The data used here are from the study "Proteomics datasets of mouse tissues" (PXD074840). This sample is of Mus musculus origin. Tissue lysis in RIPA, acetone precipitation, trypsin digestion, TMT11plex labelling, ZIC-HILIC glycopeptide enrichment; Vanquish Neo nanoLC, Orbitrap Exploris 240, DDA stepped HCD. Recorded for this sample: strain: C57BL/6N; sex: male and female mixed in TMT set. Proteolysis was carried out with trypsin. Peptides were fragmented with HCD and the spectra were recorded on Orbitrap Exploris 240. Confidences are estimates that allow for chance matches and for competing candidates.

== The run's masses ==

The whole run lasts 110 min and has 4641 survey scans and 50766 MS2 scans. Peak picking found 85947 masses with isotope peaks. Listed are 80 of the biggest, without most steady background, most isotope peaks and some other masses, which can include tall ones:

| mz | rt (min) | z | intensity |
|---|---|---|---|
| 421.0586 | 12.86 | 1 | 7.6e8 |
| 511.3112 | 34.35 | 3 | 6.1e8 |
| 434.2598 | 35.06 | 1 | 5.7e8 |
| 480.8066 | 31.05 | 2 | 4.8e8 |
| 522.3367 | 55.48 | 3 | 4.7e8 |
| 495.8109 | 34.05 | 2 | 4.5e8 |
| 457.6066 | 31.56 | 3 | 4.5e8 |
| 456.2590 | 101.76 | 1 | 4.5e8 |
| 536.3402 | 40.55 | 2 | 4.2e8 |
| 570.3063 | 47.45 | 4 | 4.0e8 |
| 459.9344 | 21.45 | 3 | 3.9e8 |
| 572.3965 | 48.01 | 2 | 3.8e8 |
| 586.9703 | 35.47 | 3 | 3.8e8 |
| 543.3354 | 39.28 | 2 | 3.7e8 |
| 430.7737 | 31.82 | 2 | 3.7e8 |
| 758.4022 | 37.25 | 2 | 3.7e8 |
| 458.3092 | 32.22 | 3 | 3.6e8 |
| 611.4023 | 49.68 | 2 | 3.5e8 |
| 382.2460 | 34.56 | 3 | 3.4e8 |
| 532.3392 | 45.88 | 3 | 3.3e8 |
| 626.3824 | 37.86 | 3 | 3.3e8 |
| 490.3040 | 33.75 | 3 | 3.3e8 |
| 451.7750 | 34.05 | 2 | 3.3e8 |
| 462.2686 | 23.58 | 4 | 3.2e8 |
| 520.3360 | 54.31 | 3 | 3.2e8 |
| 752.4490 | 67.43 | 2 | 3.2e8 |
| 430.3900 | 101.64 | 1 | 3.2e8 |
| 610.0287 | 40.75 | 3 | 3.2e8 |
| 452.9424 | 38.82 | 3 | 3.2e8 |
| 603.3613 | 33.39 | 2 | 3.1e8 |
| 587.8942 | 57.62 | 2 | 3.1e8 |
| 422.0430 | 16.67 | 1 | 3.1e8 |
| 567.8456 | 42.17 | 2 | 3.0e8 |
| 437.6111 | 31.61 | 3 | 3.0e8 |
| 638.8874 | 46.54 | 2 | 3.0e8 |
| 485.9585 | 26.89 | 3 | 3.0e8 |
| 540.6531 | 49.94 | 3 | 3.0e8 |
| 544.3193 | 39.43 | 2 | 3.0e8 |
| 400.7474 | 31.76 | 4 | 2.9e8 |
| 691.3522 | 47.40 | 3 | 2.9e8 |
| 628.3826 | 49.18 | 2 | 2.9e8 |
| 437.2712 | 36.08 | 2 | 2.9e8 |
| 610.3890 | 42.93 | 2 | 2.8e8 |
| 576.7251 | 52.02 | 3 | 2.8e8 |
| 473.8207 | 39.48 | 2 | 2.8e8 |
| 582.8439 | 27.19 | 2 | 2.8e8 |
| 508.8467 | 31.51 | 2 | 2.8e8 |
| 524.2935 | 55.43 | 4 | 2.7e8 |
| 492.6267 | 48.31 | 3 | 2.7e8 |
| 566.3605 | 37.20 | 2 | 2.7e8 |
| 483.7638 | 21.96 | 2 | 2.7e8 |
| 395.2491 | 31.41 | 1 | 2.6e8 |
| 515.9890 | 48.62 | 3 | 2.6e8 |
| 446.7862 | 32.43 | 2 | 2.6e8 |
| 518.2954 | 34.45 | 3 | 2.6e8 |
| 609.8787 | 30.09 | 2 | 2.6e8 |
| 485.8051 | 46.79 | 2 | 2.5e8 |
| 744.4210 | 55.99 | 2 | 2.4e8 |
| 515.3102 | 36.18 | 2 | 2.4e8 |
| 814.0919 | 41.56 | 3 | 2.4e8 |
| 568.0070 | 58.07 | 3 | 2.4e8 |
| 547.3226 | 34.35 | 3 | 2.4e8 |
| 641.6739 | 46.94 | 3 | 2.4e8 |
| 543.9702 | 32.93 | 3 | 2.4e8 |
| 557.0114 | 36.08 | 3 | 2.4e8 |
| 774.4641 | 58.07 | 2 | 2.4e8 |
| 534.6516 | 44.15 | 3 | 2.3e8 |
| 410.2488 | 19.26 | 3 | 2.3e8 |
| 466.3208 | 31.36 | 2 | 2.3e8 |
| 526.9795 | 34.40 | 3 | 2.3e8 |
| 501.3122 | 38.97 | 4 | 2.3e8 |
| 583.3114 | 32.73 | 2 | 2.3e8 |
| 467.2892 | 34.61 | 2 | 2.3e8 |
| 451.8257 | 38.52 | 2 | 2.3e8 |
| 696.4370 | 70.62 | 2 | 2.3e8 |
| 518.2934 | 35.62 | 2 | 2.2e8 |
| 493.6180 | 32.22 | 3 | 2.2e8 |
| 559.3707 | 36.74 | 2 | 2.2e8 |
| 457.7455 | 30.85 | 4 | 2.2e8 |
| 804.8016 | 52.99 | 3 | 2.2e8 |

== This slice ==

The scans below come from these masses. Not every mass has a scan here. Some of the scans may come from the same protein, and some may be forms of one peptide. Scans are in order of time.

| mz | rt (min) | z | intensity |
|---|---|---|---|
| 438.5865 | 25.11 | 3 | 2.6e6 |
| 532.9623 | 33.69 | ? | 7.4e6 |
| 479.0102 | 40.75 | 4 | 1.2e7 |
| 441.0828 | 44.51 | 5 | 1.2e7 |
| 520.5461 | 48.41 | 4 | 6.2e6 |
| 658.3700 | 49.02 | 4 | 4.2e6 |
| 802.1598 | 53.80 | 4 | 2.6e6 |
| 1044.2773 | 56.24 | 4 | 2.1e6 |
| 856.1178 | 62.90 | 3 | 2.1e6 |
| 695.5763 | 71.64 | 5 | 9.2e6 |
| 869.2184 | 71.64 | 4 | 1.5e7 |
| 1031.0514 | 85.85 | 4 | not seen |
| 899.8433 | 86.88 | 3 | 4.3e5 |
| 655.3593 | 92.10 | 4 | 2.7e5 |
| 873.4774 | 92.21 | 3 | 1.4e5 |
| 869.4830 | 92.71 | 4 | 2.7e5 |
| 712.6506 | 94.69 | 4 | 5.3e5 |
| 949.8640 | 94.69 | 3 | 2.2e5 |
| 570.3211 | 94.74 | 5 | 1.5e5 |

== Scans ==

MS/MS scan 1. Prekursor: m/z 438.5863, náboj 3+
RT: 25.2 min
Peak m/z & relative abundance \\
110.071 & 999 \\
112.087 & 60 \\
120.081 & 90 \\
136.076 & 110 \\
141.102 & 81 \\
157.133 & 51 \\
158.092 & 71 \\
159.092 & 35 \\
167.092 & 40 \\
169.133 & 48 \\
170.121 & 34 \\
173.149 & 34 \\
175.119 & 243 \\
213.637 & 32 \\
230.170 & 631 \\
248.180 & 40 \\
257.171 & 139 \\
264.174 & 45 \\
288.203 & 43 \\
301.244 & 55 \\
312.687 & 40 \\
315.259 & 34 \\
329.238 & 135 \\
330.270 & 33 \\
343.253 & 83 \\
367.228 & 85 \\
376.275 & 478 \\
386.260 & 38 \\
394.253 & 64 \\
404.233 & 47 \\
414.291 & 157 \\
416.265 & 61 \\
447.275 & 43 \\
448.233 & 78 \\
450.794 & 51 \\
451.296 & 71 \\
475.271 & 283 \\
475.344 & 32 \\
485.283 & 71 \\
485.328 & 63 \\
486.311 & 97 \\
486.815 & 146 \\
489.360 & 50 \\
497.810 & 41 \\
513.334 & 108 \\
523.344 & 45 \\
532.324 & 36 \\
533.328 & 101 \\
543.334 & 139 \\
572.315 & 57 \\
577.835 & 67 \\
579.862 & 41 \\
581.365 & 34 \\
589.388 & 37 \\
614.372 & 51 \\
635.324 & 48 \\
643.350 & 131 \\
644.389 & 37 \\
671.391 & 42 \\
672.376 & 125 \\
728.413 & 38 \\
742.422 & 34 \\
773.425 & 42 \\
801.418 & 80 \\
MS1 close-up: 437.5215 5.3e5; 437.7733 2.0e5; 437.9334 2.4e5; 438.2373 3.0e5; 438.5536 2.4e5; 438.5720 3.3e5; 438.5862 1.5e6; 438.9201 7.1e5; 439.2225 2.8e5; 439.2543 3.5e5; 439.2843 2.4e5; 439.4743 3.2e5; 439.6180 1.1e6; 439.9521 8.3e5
Possible peptides:
1. (+229.16)-LAEEEHK(+229.16) | high
Fragment assignments: 376.28 [y(1)] | 513.33 [y(2)] | 257.17 [y(2)^2] | 343.25 [b(1)] | 414.29 [b(2)] | 543.33 [b(3)] | 672.38 [b(4)] | 801.42 [b(5)] | 312.69 [y(3)-18^2] | 315.26 [a(1)] | 773.43 [a(5)] | 110.07 [Imm-H] | 230.17 [cleaved tag]

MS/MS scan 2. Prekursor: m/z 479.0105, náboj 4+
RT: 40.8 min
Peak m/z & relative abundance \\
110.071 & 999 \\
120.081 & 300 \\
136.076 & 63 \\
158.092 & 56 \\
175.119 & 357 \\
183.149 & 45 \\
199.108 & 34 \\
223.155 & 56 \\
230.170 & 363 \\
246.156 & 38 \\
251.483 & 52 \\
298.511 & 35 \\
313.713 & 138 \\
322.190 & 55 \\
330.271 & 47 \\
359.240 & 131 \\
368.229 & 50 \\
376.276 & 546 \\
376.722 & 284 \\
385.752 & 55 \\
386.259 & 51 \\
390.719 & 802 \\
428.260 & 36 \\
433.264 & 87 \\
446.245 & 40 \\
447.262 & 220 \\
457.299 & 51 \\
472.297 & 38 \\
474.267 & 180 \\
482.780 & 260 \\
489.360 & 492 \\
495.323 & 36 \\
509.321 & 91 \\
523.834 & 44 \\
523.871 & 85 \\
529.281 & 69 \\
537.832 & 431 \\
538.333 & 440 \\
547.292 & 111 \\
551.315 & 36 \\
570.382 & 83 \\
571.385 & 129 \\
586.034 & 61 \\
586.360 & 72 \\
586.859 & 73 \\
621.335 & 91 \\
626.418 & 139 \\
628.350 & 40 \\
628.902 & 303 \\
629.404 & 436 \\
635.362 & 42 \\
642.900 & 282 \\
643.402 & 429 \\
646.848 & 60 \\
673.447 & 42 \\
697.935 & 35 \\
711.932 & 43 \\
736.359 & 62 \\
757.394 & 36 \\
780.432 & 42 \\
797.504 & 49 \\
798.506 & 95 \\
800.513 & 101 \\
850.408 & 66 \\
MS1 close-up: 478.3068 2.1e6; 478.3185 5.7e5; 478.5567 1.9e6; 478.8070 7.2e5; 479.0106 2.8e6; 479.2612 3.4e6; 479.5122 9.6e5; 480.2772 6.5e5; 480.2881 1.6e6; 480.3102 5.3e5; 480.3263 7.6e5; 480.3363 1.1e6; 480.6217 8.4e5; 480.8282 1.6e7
Possible peptides:
1. (+229.16)-RGEAHLAVNDFDLAR | high
Fragment assignments: 175.12 [y(1)] | 246.16 [y(2)] | 359.24 [y(3)] | 474.27 [y(4)] | 621.34 [y(5)] | 736.36 [y(6)] | 850.41 [y(7)] | 322.19 [b(4)^2] | 780.43 [b(5)] | 390.72 [b(5)^2] | 447.26 [b(6)^2] | 298.51 [b(6)^3] | 482.78 [b(7)^2] | 646.85 [b(10)^2] | 158.09 [y(1)-17] | 110.07 [Imm-H] | 120.08 [Imm-F] | 230.17 [cleaved tag]

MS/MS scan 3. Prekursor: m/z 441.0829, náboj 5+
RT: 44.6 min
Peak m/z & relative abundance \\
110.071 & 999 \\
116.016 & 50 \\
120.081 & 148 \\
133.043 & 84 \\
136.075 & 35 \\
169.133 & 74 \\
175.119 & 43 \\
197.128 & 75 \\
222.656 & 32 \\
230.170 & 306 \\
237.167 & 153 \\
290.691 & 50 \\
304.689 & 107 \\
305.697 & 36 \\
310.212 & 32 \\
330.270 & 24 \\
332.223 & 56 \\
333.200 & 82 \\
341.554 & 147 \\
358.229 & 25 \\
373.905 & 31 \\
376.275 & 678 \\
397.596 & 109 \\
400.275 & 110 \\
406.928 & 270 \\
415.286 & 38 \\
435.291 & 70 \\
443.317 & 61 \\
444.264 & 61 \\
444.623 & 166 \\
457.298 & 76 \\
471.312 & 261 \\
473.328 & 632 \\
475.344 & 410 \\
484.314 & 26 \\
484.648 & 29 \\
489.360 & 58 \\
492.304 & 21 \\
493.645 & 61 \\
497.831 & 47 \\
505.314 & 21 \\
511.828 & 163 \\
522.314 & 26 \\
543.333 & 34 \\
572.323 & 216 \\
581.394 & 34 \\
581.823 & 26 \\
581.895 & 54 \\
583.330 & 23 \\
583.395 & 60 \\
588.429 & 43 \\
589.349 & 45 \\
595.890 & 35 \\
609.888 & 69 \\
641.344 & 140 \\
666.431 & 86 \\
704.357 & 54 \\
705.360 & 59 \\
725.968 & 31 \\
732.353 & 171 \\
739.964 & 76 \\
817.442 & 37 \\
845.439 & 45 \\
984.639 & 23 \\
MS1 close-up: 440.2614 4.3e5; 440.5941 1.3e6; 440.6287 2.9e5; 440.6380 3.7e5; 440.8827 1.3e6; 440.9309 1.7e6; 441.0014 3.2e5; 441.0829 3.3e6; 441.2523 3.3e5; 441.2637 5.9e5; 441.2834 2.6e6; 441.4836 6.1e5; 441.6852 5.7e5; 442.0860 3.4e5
Possible peptides:
1. (+229.16)-IGAHGK(+229.16)PVIFLHPK(+229.16) | high
Fragment assignments: 376.28 [y(1)] | 473.33 [y(2)] | 237.17 [y(2)^2] | 305.70 [y(3)^2] | 400.28 [b(2)] | 471.31 [b(3)] | 304.69 [b(4)^2] | 333.20 [b(5)^2] | 511.83 [b(6)^2] | 341.55 [b(6)^3] | 373.91 [b(7)^3] | 609.89 [b(8)^2] | 406.93 [b(8)^3] | 666.43 [b(9)^2] | 444.62 [b(9)^3] | 739.96 [b(10)^2] | 493.65 [b(10)^3] | 443.32 [a(3)] | 169.13 [int PV-28] | 197.13 [int PV] | 310.21 [int PVI] | 415.29 [int GK(+229.16)] | 110.07 [Imm-H] | 120.08 [Imm-F] | 230.17 [cleaved tag]
Looks chimeric with: (+229.16)-GLGDC(+57.02)LVK(+229.16)/3 at m/z 440.60, with 457.30 [b(3)] | 475.34 [y(2)] | 572.32 [b(4)] | 588.43 [y(3)] | 732.35 [b(5)] | 845.44 [b(6)]

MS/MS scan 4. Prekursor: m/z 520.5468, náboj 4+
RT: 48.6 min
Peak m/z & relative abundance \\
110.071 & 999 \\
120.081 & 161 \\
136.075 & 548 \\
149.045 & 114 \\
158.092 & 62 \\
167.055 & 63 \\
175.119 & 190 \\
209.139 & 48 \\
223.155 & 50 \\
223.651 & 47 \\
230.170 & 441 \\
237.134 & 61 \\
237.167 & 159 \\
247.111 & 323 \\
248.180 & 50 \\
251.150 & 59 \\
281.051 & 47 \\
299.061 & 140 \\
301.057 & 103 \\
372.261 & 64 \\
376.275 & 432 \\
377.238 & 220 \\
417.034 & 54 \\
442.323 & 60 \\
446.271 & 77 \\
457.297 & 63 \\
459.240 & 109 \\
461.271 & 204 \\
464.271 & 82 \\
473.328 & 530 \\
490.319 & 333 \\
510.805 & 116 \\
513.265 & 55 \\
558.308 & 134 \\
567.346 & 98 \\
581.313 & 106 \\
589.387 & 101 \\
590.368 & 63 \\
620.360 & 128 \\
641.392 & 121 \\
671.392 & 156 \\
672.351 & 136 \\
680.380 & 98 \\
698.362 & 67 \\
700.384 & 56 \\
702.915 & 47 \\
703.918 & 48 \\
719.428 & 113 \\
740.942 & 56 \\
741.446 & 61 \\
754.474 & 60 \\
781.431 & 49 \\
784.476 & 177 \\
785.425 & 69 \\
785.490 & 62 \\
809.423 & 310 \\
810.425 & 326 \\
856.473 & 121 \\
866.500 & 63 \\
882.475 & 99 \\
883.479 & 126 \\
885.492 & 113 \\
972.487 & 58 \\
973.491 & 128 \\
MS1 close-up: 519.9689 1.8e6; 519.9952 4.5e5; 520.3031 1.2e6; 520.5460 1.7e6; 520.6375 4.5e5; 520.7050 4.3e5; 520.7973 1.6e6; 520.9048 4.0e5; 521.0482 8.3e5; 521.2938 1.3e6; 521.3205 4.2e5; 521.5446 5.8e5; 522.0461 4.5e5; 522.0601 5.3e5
Possible peptides:
1. (+229.16)-VDNNHLLLLM(+15.99)IHVFR | fairly high
Fragment assignments: 175.12 [y(1)] | 671.39 [y(5)] | 558.31 [b(3)] | 672.35 [b(4)] | 158.09 [y(1)-17] | 110.07 [Imm-H] | 120.08 [Imm-F] | 230.17 [cleaved tag]

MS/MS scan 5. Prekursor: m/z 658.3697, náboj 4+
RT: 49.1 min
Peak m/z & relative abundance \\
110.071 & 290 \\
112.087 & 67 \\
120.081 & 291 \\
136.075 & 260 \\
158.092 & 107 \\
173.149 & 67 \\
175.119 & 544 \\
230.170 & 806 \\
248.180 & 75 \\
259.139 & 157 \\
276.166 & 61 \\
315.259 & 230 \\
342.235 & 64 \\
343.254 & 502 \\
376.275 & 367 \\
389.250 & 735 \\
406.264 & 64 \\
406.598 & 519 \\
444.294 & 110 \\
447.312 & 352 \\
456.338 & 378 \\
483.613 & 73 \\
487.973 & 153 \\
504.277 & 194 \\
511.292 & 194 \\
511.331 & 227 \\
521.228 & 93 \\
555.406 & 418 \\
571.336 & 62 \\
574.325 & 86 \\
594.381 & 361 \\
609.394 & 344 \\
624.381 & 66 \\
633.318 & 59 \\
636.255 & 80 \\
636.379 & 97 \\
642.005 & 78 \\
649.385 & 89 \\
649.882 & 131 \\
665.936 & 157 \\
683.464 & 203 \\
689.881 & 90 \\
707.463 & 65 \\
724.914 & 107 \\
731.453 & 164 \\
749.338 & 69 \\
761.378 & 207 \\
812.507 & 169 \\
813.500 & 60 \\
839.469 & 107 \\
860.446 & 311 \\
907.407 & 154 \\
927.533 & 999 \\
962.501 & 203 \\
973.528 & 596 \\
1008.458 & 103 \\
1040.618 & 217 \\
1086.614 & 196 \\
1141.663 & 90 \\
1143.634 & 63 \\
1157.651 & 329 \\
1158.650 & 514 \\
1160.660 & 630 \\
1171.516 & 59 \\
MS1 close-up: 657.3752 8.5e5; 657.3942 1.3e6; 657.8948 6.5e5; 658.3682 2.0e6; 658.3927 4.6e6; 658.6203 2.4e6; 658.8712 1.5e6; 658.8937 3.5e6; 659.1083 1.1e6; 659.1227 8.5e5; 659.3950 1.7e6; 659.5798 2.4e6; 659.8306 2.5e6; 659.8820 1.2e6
Possible peptides:
1. (+229.16)-LSPK(+229.16)HPESNTAGMDIFAK(+229.16) | high
Fragment assignments: 376.28 [y(1)] | 447.31 [y(2)] | 594.38 [y(3)] | 707.46 [y(4)] | 343.25 [b(1)] | 511.33 [b(5)^2] | 624.38 [b(7)^2] | 724.91 [b(9)^2] | 483.61 [b(9)^3] | 839.47 [b(12)^2] | 962.50 [b(14)^2] | 642.01 [b(14)^3] | 315.26 [a(1)] | 110.07 [Imm-H] | 120.08 [Imm-F] | 230.17 [cleaved tag]
Looks chimeric with: (+229.16)-LLVQEDLTR/2 at m/z 658.39, with 175.12 [y(1)] | 276.17 [y(2)] | 389.25 [y(3)] | 456.34 [b(2)] | 504.28 [y(4)] | 555.41 [b(3)] | 633.32 [y(5)] | 683.46 [b(4)] | 761.38 [y(6)] | 812.51 [b(5)] | 860.45 [y(7)] | 927.53 [b(6)] | 973.53 [y(8)] | 1040.62 [b(7)] | 1141.66 [b(8)]

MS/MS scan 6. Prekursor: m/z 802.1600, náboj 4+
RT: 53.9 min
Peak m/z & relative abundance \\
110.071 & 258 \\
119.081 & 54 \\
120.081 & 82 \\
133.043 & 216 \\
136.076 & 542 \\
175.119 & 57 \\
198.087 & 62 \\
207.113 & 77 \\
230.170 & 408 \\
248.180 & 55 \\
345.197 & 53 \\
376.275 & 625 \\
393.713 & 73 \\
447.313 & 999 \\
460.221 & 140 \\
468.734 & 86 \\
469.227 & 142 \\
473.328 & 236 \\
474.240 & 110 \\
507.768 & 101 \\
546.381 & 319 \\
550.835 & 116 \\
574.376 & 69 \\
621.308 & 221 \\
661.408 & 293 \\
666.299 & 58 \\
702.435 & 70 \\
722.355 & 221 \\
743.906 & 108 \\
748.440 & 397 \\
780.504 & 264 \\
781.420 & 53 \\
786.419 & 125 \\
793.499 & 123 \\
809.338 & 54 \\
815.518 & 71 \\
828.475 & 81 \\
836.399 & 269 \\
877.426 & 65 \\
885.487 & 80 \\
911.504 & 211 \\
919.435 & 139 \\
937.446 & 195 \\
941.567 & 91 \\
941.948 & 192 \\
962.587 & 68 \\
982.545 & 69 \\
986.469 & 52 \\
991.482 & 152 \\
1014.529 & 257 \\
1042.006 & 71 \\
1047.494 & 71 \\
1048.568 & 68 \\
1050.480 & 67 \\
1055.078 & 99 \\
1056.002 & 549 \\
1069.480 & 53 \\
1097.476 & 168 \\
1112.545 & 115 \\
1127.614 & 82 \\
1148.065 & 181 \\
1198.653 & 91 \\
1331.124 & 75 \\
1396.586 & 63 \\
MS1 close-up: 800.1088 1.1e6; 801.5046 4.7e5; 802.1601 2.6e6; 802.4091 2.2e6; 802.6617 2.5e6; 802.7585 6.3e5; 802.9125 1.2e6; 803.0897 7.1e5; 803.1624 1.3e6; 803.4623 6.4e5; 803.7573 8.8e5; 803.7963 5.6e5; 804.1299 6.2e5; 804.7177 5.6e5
Possible peptides:
1. (+229.16)-DEFTNTC(+57.02)PSDK(+229.16)EVEIAYSDVAK(+229.16) | high
Fragment assignments: 376.28 [y(1)] | 447.31 [y(2)] | 546.38 [y(3)] | 661.41 [y(4)] | 748.44 [y(5)] | 911.50 [y(6)] | 982.55 [y(7)] | 1055.08 [y(15)^2] | 345.20 [b(1)] | 474.24 [b(2)] | 621.31 [b(3)] | 722.36 [b(4)] | 836.40 [b(5)] | 937.45 [b(6)] | 1097.48 [b(7)] | 1396.59 [b(10)] | 877.43 [b(11)^2] | 941.95 [b(12)^2] | 991.48 [b(13)^2] | 1056.00 [b(14)^2] | 1112.55 [b(15)^2] | 1148.07 [b(16)^2] | 919.44 [b(6)-18] | 1047.49 [b(14)-17^2] | 1069.48 [a(7)] | 786.42 [int PSDK(+229.16)E] | 885.49 [int PSDK(+229.16)EV] | 120.08 [Imm-F] | 133.04 [Imm-C(cam)] | 136.08 [Imm-Y] | 230.17 [cleaved tag]

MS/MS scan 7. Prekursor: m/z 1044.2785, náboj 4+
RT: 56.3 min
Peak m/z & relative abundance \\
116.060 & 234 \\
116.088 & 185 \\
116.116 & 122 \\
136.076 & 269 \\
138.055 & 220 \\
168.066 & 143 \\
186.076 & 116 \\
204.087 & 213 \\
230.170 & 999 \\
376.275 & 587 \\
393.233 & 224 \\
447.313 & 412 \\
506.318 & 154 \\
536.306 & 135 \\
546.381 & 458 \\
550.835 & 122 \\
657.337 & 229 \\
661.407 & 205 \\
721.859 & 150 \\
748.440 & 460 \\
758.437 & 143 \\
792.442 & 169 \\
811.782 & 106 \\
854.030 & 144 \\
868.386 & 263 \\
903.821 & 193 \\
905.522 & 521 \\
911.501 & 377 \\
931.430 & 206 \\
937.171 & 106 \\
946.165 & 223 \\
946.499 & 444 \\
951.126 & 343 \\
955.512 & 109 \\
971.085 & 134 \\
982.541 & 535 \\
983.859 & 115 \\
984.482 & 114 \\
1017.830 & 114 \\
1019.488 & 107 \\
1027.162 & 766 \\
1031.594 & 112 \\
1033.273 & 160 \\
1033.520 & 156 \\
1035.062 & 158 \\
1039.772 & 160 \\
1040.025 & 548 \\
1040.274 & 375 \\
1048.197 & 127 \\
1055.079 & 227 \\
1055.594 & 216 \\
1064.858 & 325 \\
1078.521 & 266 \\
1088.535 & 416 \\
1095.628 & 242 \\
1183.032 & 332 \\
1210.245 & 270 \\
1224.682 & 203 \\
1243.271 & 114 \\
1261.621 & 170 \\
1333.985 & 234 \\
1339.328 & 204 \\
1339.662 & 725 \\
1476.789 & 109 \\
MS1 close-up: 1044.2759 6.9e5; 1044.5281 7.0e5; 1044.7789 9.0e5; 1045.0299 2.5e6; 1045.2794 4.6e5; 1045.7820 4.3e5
Relative to scan 6, the neutral mass is about 968.47 Da heavier. Recurring here: that scan's y(1), y(2), y(3), y(4), y(5), y(6), y(7) and y(15)^2.
Possible peptides:
1. (+229.16)-YLTNAYSRDEFTNTC(+57.02)PSDK(+229.16)EVEIAYSDVAK(+229.16) | high
Fragment assignments: 376.28 [y(1)] | 447.31 [y(2)] | 546.38 [y(3)] | 661.41 [y(4)] | 748.44 [y(5)] | 911.50 [y(6)] | 982.54 [y(7)] | 1095.63 [y(8)] | 905.52 [y(12)^2] | 1055.08 [y(15)^2] | 393.23 [b(1)] | 506.32 [b(2)] | 792.44 [b(5)] | 955.51 [b(6)] | 657.34 [b(9)^2] | 721.86 [b(10)^2] | 1183.03 [b(18)^2] | 951.13 [b(20)^3] | 1027.16 [b(22)^3] | 1064.86 [b(23)^3] | 1088.54 [b(24)^3] | 1210.25 [b(27)^3] | 1243.27 [b(28)^3] | 1039.77 [precursor-18^4] | 1040.03 [precursor-17^4] | 136.08 [Imm-Y] | 230.17 [cleaved tag] | 1040.27 [precursor-17^4+i]

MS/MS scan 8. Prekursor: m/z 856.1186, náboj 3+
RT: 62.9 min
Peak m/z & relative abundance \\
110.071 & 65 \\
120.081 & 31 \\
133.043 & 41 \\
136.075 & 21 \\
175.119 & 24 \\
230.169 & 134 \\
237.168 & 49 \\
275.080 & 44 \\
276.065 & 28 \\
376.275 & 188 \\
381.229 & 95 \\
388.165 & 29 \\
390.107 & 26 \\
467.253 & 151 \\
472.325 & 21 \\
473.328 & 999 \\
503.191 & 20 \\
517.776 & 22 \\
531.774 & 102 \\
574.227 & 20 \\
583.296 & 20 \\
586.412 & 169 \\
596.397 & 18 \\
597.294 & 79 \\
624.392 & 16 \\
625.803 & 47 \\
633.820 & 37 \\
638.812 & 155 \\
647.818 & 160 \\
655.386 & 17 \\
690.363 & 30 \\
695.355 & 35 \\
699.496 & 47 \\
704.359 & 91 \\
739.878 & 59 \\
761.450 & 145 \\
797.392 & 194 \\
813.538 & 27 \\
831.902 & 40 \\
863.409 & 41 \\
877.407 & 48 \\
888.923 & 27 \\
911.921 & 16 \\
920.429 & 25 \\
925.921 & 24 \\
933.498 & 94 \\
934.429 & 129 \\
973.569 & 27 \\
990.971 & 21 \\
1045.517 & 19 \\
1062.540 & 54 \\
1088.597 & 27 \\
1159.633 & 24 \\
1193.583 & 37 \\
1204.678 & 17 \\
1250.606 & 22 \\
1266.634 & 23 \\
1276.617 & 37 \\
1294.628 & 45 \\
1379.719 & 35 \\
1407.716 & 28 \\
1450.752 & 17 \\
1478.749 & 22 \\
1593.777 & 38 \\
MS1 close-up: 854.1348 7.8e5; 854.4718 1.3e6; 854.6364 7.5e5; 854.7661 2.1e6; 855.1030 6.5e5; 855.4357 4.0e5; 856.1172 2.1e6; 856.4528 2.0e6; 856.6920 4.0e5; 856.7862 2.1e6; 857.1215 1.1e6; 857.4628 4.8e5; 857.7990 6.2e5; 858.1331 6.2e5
Possible peptides:
1. (+229.16)-RFLDGDEMTLADC(+57.02)NLLPK(+229.16) | high
Fragment assignments: 376.28 [y(1)] | 473.33 [y(2)] | 237.17 [y(2)^2] | 586.41 [y(3)] | 699.50 [y(4)] | 813.54 [y(5)] | 973.57 [y(6)] | 1088.60 [y(7)] | 1159.63 [y(8)] | 761.45 [b(4)] | 381.23 [b(4)^2] | 933.50 [b(6)] | 467.25 [b(6)^2] | 1062.54 [b(7)] | 531.77 [b(7)^2] | 1193.58 [b(8)] | 597.29 [b(8)^2] | 1294.63 [b(9)] | 647.82 [b(9)^2] | 1407.72 [b(10)] | 704.36 [b(10)^2] | 1478.75 [b(11)] | 739.88 [b(11)^2] | 1593.78 [b(12)] | 797.39 [b(12)^2] | 877.41 [b(13)^2] | 934.43 [b(14)^2] | 990.97 [b(15)^2] | 1045.52 [b(7)-17] | 1276.62 [b(9)-18] | 638.81 [b(9)-18^2] | 695.36 [b(10)-18^2] | 925.92 [b(14)-17^2] | 1266.63 [a(9)] | 1379.72 [a(10)] | 1450.75 [a(11)] | 275.08 [int C(+57.02)N] | 276.07 [int DC(+57.02)] | 388.17 [int C(+57.02)NL] | 390.11 [int DC(+57.02)N] | 503.19 [int DC(+57.02)NL] | 120.08 [Imm-F] | 133.04 [Imm-C(cam)] | 230.17 [cleaved tag]

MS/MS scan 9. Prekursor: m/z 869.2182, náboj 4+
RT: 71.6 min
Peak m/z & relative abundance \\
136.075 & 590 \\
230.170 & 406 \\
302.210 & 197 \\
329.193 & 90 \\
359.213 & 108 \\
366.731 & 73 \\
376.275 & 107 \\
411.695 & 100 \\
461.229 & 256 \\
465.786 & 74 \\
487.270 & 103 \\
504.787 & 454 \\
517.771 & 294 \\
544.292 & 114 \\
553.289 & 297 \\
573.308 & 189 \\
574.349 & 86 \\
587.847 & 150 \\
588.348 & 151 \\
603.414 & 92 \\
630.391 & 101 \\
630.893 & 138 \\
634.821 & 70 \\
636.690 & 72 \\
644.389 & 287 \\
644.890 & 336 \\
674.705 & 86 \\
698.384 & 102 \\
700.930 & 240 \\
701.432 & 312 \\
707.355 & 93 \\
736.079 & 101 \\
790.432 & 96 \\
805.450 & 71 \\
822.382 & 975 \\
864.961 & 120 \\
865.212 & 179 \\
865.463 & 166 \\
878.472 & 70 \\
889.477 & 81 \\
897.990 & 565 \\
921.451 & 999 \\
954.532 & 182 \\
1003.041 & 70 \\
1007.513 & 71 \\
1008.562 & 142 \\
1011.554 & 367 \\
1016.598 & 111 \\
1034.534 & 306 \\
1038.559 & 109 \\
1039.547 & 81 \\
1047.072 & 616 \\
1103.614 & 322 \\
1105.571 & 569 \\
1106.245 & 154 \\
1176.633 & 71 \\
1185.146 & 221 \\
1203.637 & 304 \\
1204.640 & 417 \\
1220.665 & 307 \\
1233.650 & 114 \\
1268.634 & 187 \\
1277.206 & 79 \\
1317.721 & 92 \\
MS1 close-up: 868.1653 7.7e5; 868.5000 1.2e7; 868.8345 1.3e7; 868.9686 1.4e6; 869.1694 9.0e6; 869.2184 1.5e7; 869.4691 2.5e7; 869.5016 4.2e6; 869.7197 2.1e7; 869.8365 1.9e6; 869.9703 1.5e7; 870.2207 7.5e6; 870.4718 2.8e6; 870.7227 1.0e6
Possible peptides:
1. (+229.16)-EQGYDVIAYLANIGQK(+229.16)EDFEEARK(+229.16) | high
Fragment assignments: 376.28 [y(1)] | 603.41 [y(3)] | 302.21 [y(3)^2] | 366.73 [y(4)^2] | 1008.56 [y(6)] | 504.79 [y(6)^2] | 805.45 [y(9)^2] | 897.99 [y(11)^2] | 954.53 [y(12)^2] | 636.69 [y(12)^3] | 1011.55 [y(13)^2] | 674.71 [y(13)^3] | 1047.07 [y(14)^2] | 698.38 [y(14)^3] | 1103.61 [y(15)^2] | 736.08 [y(15)^3] | 1185.15 [y(16)^2] | 790.43 [y(16)^3] | 1220.67 [y(17)^2] | 1277.21 [y(18)^2] | 359.21 [b(1)] | 487.27 [b(2)] | 544.29 [b(3)] | 707.36 [b(4)] | 822.38 [b(5)] | 921.45 [b(6)] | 1034.53 [b(7)] | 1105.57 [b(8)] | 1268.63 [b(9)] | 1233.65 [b(18)^2] | 553.29 [y(7)-18^2] | 889.48 [y(11)-17^2] | 1003.04 [y(13)-17^2] | 1038.56 [y(14)-17^2] | 1176.63 [y(16)-17^2] | 864.96 [precursor-17^4] | 136.08 [Imm-Y] | 230.17 [cleaved tag] | 865.21 [precursor-17^4+i] | 865.46 [precursor-17^4+2i]
Looks chimeric with: (+229.16)-DLDK(+229.16)PFLLPVESVYSIPGR/3 at m/z 868.50, with 329.19 [y(3)] | 573.31 [b(3)] | 878.47 [y(8)] | 1007.51 [y(9)] | 1203.64 [y(11)]

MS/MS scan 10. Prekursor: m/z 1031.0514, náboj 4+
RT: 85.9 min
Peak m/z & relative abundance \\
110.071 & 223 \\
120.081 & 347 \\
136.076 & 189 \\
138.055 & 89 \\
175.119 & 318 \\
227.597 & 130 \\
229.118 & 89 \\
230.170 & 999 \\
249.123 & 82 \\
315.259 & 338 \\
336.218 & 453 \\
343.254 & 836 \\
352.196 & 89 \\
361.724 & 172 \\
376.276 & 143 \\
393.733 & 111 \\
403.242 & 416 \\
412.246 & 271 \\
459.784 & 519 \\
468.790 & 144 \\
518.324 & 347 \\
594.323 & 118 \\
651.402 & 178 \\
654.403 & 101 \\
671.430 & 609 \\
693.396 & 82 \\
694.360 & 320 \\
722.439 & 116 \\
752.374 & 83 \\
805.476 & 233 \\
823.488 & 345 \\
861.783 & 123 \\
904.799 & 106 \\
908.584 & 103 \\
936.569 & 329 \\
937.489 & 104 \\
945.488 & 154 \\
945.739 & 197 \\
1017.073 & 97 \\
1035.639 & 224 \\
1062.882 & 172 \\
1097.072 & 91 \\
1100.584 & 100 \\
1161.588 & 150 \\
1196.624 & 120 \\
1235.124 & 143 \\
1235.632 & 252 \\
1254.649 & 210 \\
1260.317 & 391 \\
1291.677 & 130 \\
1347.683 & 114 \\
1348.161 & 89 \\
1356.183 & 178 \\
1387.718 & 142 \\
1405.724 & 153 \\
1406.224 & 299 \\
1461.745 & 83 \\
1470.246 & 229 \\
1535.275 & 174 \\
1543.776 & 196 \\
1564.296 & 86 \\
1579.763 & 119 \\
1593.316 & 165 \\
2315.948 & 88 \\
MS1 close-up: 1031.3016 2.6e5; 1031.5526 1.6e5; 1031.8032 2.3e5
Possible peptides:
1. (+229.16)-IPPNATLVFEVELFEFK(+229.16)GEDLTEEEDGGIIRR | high
Fragment assignments: 175.12 [y(1)] | 671.43 [y(6)] | 336.22 [y(6)^2] | 393.73 [y(7)^2] | 1387.72 [y(12)] | 694.36 [y(12)^2] | 1097.07 [y(17)^2] | 1161.59 [y(18)^2] | 1235.12 [y(19)^2] | 1291.68 [y(20)^2] | 1356.18 [y(21)^2] | 1405.72 [y(22)^2] | 937.49 [y(22)^3] | 1470.25 [y(23)^2] | 1543.78 [y(24)^2] | 1593.32 [y(25)^2] | 1260.32 [y(31)^3] | 945.49 [y(31)^4] | 343.25 [b(1)] | 651.40 [b(4)] | 722.44 [b(5)] | 823.49 [b(6)] | 936.57 [b(7)] | 1035.64 [b(8)] | 654.40 [y(6)-17] | 1347.68 [y(21)-17^2] | 1461.75 [y(23)-17^2] | 1535.28 [y(24)-17^2] | 805.48 [b(6)-18] | 315.26 [a(1)] | 229.12 [int EV] | 594.32 [int PPNATL] | 120.08 [Imm-F] | 230.17 [cleaved tag] | 945.74 [y(31)^4+i] | 1235.63 [y(19)^2+i] | 1406.22 [y(22)^2+i]

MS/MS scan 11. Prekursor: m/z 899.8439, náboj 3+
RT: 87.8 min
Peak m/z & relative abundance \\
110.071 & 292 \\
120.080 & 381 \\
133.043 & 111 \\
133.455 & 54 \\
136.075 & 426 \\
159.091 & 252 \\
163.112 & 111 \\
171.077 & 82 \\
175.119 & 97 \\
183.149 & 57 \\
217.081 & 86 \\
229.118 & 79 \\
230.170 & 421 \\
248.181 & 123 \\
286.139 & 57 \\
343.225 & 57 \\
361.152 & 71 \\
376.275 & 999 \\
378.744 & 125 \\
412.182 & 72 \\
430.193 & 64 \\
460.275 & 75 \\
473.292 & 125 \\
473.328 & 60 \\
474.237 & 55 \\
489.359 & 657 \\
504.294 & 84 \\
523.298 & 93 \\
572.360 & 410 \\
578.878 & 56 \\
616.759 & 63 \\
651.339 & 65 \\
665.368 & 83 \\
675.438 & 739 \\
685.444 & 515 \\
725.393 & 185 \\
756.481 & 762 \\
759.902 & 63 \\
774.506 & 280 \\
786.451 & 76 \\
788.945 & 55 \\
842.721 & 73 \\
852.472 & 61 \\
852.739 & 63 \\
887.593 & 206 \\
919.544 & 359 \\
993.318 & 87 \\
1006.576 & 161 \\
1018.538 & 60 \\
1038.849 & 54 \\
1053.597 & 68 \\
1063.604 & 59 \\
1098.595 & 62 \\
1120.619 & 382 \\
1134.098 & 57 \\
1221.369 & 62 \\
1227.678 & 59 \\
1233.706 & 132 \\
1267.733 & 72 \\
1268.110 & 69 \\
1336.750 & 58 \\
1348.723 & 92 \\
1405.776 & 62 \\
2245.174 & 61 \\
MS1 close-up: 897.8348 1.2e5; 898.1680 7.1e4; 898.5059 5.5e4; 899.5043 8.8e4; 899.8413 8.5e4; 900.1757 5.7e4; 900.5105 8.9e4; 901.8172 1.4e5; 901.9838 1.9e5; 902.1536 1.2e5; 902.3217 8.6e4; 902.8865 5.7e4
Possible peptides:
1. (+229.16)-GSVVLAYSGGLDTSC(+57.02)ILVWLK(+229.16) isolated at M+1 | high
Fragment assignments: 376.28 [y(1)] | 489.36 [y(2)] | 675.44 [y(3)] | 774.51 [y(4)] | 887.59 [y(5)] | 788.95 [y(11)^2] | 473.29 [b(3)] | 572.36 [b(4)] | 685.44 [b(5)] | 756.48 [b(6)] | 919.54 [b(7)] | 1006.58 [b(8)] | 1063.60 [b(9)] | 1120.62 [b(10)] | 1233.71 [b(11)] | 1348.72 [b(12)] | 217.08 [int DT] | 229.12 [int LD] | 286.14 [int GLD] | 361.15 [int SC(+57.02)I] | 474.24 [int SC(+57.02)IL] | 133.04 [Imm-C(cam)] | 136.08 [Imm-Y] | 159.09 [Imm-W] | 230.17 [cleaved tag]

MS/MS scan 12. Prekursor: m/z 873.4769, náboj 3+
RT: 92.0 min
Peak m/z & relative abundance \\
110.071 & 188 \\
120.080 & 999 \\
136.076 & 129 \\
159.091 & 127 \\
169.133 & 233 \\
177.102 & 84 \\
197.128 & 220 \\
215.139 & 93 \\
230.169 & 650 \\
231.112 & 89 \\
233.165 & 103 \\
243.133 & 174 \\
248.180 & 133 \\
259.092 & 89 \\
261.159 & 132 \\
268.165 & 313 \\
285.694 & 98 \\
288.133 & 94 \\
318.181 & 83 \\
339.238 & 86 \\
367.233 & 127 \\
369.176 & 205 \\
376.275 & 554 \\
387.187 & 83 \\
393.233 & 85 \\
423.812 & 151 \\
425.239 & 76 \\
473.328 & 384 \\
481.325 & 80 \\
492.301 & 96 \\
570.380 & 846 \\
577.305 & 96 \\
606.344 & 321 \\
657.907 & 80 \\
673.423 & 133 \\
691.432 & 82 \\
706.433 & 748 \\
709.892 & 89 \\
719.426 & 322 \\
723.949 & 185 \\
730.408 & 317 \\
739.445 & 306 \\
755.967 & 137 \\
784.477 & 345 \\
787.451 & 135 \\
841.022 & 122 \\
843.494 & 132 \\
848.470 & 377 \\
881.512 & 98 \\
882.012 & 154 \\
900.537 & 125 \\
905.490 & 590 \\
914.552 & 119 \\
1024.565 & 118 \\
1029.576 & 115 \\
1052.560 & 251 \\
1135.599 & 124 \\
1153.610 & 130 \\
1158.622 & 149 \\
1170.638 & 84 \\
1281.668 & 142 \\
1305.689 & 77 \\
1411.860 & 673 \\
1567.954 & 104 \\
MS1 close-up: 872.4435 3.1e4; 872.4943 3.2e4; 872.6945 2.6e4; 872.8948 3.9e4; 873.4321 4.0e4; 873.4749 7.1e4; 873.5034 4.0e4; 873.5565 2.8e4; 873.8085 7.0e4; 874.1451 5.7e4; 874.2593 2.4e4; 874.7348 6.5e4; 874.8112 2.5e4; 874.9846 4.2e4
Possible peptides:
1. TDVNK(+229.16)IEEFLEEVLC(+57.02)PPK(+229.16) | high
Fragment assignments: 376.28 [y(1)] | 473.33 [y(2)] | 570.38 [y(3)] | 285.69 [y(3)^2] | 730.41 [y(4)] | 843.49 [y(5)] | 787.45 [b(5)] | 900.54 [b(6)] | 1029.58 [b(7)] | 1158.62 [b(8)] | 1305.69 [b(9)] | 709.89 [b(10)^2] | 120.08 [Imm-F] | 230.17 [cleaved tag]

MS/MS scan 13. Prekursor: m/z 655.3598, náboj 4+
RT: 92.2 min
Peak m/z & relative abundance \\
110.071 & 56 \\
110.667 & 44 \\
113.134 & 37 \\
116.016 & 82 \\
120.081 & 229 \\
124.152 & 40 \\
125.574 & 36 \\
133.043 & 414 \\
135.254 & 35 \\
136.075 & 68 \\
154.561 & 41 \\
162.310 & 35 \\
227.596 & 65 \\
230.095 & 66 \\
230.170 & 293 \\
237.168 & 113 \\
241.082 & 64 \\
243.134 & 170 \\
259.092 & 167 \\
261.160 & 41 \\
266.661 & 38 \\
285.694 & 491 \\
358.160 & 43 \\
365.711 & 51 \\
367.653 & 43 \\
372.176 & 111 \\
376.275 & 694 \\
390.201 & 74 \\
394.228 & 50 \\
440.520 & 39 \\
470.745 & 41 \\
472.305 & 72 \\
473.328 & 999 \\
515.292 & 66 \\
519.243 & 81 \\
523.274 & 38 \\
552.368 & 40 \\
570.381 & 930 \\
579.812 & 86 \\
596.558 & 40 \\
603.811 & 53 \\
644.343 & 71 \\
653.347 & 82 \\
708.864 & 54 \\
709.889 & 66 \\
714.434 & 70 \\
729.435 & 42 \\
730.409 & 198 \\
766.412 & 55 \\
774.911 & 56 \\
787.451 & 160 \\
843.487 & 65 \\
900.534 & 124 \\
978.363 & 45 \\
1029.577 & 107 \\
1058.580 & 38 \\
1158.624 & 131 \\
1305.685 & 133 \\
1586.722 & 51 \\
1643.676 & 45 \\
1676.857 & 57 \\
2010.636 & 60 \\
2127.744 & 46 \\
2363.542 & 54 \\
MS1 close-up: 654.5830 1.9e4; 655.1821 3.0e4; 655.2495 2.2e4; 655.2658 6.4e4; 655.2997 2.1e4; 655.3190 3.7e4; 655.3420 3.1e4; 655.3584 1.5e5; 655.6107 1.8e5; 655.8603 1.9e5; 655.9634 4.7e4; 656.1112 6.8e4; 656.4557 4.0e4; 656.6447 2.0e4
The same neutral mass as scan 12, in a different charge state and at about the same time. The peaks in common include that scan's b(9), b(10)^2, y(1), y(2), y(3), y(3)^2, y(4) and y(5).
Possible peptides:
1. TDVNK(+229.16)IEEFLEEVLC(+57.02)PPK(+229.16) | high
Fragment assignments: 376.28 [y(1)] | 473.33 [y(2)] | 237.17 [y(2)^2] | 570.38 [y(3)] | 285.69 [y(3)^2] | 730.41 [y(4)] | 365.71 [y(4)^2] | 843.49 [y(5)] | 787.45 [b(5)] | 394.23 [b(5)^2] | 900.53 [b(6)] | 1029.58 [b(7)] | 515.29 [b(7)^2] | 1158.62 [b(8)] | 579.81 [b(8)^2] | 1305.69 [b(9)] | 653.35 [b(9)^2] | 709.89 [b(10)^2] | 1676.86 [b(12)] | 552.37 [y(3)-18] | 644.34 [b(9)-18^2] | 241.08 [int EE-18] | 243.13 [int IE] | 259.09 [int EE] | 261.16 [int FL] | 358.16 [int EEV] | 372.18 [int IEE] | 390.20 [int EFL] | 472.31 [int NK(+229.16)] | 519.24 [int IEEF] | 714.43 [int NK(+229.16)IE] | 729.44 [int K(+229.16)IEE] | 120.08 [Imm-F] | 133.04 [Imm-C(cam)] | 230.17 [cleaved tag]

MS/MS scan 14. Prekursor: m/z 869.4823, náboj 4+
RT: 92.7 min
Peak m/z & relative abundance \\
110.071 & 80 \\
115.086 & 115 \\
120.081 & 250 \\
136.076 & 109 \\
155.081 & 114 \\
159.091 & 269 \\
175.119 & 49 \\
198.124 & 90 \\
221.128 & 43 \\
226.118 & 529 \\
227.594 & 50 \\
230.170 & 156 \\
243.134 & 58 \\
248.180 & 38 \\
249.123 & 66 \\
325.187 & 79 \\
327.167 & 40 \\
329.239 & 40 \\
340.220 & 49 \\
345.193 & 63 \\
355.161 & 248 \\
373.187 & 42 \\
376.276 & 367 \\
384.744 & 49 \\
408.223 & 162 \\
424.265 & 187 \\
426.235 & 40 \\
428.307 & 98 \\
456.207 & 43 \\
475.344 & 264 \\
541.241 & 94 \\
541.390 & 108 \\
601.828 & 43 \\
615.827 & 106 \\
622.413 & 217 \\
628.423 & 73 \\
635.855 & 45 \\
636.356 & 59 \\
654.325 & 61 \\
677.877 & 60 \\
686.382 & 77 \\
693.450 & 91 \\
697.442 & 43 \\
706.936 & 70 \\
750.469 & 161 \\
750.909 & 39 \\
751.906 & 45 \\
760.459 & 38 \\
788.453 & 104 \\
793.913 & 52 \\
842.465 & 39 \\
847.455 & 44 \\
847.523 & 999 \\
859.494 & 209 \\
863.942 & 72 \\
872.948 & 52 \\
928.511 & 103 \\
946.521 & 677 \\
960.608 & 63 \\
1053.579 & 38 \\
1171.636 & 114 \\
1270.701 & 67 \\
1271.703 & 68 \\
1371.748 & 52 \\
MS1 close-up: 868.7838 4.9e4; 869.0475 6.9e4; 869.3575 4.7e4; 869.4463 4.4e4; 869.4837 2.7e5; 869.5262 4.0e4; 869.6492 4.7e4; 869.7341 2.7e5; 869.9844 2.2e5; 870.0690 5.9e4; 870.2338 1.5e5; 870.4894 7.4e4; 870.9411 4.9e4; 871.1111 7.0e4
Possible peptides:
1. (+229.16)-VVLSC(+57.02)ASPQVTFLELTPQEWLPGAFVK(+229.16) | high
Fragment assignments: 376.28 [y(1)] | 475.34 [y(2)] | 622.41 [y(3)] | 693.45 [y(4)] | 750.47 [y(5)] | 847.52 [y(6)] | 424.27 [y(6)^2] | 960.61 [y(7)] | 329.24 [b(1)] | 428.31 [b(2)] | 541.39 [b(3)] | 628.42 [b(4)] | 788.45 [b(5)] | 859.49 [b(6)] | 946.52 [b(7)] | 1171.64 [b(9)] | 1270.70 [b(10)] | 1371.75 [b(11)] | 928.51 [b(7)-18] | 760.46 [a(5)] | 155.08 [int PG] | 198.12 [int PQ-28] | 221.13 [int TF-28] | 226.12 [int PQ] | 243.13 [int LE] | 249.12 [int TF] | 325.19 [int PQV] | 327.17 [int TPQ] | 355.16 [int PQE] | 373.19 [int PGAF] | 426.24 [int PQVT] | 456.21 [int TPQE] | 541.24 [int PQEW] | 654.33 [int PQEWL] | 120.08 [Imm-F] | 159.09 [Imm-W] | 230.17 [cleaved tag] | 1271.70 [b(10)+i]

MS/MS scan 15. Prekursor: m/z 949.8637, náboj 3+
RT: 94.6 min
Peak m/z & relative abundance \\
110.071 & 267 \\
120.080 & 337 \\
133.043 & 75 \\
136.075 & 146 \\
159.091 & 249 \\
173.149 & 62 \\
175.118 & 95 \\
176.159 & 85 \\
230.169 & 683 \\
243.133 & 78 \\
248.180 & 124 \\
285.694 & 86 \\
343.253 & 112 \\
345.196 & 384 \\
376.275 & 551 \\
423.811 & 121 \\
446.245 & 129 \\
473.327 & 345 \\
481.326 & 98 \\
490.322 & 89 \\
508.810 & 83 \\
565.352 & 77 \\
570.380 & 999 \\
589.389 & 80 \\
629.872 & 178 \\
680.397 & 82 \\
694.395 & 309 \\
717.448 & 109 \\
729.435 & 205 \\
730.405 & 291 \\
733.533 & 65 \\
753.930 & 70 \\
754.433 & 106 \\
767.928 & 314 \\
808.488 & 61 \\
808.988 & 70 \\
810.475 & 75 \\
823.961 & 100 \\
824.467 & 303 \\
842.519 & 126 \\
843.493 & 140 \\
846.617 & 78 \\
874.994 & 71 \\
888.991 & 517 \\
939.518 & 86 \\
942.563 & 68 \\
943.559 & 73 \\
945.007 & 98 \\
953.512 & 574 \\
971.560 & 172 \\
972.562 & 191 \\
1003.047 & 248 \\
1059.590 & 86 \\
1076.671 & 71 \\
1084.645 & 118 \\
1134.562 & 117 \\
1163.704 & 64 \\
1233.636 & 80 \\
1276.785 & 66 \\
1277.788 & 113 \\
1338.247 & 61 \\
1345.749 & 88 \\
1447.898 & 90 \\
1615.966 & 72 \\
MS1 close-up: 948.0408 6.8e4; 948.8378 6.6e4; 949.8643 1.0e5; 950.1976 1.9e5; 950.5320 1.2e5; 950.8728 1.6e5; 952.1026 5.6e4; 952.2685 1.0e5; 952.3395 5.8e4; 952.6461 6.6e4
Against scan 13, this peptide measures about 229.16 Da heavier. Shared peaks include scan 13's y(1), y(2), y(3), y(3)^2, y(4) and y(5). Moved by the same mass, divided by the ion's charge: that scan's b(5)^2 to 508.81, b(7)^2 to 629.87, b(8)^2 to 694.40, b(9)^2 to 767.93, b(10)^2 to 824.47.
Possible peptides:
1. (+229.16)-TDVNK(+229.16)IEEFLEEVLC(+57.02)PPK(+229.16) | high
Fragment assignments: 376.28 [y(1)] | 473.33 [y(2)] | 570.38 [y(3)] | 285.69 [y(3)^2] | 730.41 [y(4)] | 843.49 [y(5)] | 942.56 [y(6)] | 446.25 [b(2)] | 508.81 [b(5)^2] | 565.35 [b(6)^2] | 629.87 [b(7)^2] | 694.40 [b(8)^2] | 767.93 [b(9)^2] | 824.47 [b(10)^2] | 888.99 [b(11)^2] | 953.51 [b(12)^2] | 1003.05 [b(13)^2] | 1059.59 [b(14)^2] | 945.01 [b(12)-17^2] | 243.13 [int IE] | 729.44 [int K(+229.16)IEE] | 120.08 [Imm-F] | 133.04 [Imm-C(cam)] | 230.17 [cleaved tag] | 943.56 [y(6)+i]

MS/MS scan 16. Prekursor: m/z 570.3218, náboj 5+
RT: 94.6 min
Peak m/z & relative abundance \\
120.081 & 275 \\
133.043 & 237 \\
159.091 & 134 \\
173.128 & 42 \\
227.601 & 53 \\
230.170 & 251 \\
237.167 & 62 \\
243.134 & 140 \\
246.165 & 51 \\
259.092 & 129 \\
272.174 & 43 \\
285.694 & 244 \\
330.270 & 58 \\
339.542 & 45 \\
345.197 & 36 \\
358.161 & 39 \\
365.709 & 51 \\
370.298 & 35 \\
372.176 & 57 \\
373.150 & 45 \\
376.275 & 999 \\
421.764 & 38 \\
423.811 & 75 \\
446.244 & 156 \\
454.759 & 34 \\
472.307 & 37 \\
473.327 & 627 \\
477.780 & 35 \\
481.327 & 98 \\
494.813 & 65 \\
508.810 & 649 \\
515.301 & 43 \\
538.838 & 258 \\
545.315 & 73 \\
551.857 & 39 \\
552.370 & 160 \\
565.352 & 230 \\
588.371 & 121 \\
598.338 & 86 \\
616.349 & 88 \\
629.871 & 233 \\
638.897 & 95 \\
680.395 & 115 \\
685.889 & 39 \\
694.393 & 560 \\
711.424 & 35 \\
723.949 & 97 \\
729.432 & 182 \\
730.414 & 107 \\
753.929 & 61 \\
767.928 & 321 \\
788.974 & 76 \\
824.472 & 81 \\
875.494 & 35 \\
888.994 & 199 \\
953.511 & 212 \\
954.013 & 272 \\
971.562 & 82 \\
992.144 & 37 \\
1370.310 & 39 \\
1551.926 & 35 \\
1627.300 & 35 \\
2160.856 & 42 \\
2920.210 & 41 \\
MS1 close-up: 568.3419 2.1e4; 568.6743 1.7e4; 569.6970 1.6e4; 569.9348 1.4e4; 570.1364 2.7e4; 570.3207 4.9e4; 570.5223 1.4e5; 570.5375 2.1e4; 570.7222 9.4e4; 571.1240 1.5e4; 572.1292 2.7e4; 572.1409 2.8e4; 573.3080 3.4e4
Same neutral mass as scan 15, at another charge and at about the same time. Shared peaks include that scan's b(9)^2, b(10)^2, b(11)^2, b(12)^2, y(1), y(2), y(3)^2 and y(4).
Possible peptides:
1. (+229.16)-TDVNK(+229.16)IEEFLEEVLC(+57.02)PPK(+229.16) | high
Fragment assignments: 376.28 [y(1)] | 473.33 [y(2)] | 237.17 [y(2)^2] | 285.69 [y(3)^2] | 730.41 [y(4)] | 365.71 [y(4)^2] | 446.24 [b(2)] | 545.32 [b(3)] | 508.81 [b(5)^2] | 565.35 [b(6)^2] | 629.87 [b(7)^2] | 694.39 [b(8)^2] | 767.93 [b(9)^2] | 824.47 [b(10)^2] | 888.99 [b(11)^2] | 953.51 [b(12)^2] | 552.37 [y(3)-18] | 243.13 [int IE] | 259.09 [int EE] | 358.16 [int EEV] | 372.18 [int IEE] | 472.31 [int NK(+229.16)] | 729.43 [int K(+229.16)IEE] | 120.08 [Imm-F] | 133.04 [Imm-C(cam)] | 230.17 [cleaved tag] | 954.01 [b(12)^2+i]

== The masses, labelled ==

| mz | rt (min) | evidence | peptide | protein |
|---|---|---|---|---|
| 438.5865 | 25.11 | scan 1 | (+229.16)-LAEEEHK(+229.16) | Fkbp4 |
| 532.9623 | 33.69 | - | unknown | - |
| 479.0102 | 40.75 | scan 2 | (+229.16)-RGEAHLAVNDFDLAR | Fkbp4 |
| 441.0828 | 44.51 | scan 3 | (+229.16)-IGAHGK(+229.16)PVIFLHPK(+229.16) | Mcee |
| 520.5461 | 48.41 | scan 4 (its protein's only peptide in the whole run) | (+229.16)-VDNNHLLLLM(+15.99)IHVFR | Plekhm2 (rests on one peptide) |
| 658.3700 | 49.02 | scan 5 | (+229.16)-LSPK(+229.16)HPESNTAGMDIFAK(+229.16) | Clic4 |
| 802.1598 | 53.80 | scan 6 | (+229.16)-DEFTNTC(+57.02)PSDK(+229.16)EVEIAYSDVAK(+229.16) | Clic4 |
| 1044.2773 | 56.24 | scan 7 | (+229.16)-YLTNAYSRDEFTNTC(+57.02)PSDK(+229.16)EVEIAYSDVAK(+229.16) | Clic4 |
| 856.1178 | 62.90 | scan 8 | (+229.16)-RFLDGDEMTLADC(+57.02)NLLPK(+229.16) | Clic4 |
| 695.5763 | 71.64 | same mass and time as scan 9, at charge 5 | (+229.16)-EQGYDVIAYLANIGQK(+229.16)EDFEEARK(+229.16) | Ass1 |
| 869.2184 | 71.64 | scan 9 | (+229.16)-EQGYDVIAYLANIGQK(+229.16)EDFEEARK(+229.16) | Ass1 |
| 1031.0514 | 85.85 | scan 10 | (+229.16)-IPPNATLVFEVELFEFK(+229.16)GEDLTEEEDGGIIRR | Fkbp4 |
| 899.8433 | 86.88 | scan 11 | (+229.16)-GSVVLAYSGGLDTSC(+57.02)ILVWLK(+229.16) isolated at M+1 | Ass1 |
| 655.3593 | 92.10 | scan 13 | TDVNK(+229.16)IEEFLEEVLC(+57.02)PPK(+229.16) | Clic4 |
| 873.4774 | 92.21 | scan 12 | TDVNK(+229.16)IEEFLEEVLC(+57.02)PPK(+229.16) | Clic4 |
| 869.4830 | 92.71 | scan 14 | (+229.16)-VVLSC(+57.02)ASPQVTFLELTPQEWLPGAFVK(+229.16) | Pyroxd2 |
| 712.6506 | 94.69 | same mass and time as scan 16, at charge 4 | (+229.16)-TDVNK(+229.16)IEEFLEEVLC(+57.02)PPK(+229.16) | Clic4 |
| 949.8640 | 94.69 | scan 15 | (+229.16)-TDVNK(+229.16)IEEFLEEVLC(+57.02)PPK(+229.16) | Clic4 |
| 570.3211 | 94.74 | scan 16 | (+229.16)-TDVNK(+229.16)IEEFLEEVLC(+57.02)PPK(+229.16) | Clic4 |

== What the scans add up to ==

- Scans 1, 2 and 10: 3 peptides of Peptidyl-prolyl cis-trans isomerase FKBP4 (Fkbp4, P30416). These scans cover residues 122-153, 359-373 and 418-424 of its 458 residues.
- Scans 5, 6, 7, 8, 12, 13, 15 and 16: 5 peptides of Chloride intracellular channel protein 4 (Clic4, Q9QYB1). These scans cover residues 86-103, 107-124, 177-194 and 220-249 of its 253 residues.
- Scans 9 and 11: 2 peptides of Argininosuccinate synthase (Ass1, P16460). These scans cover residues 5-49 of its 412 residues.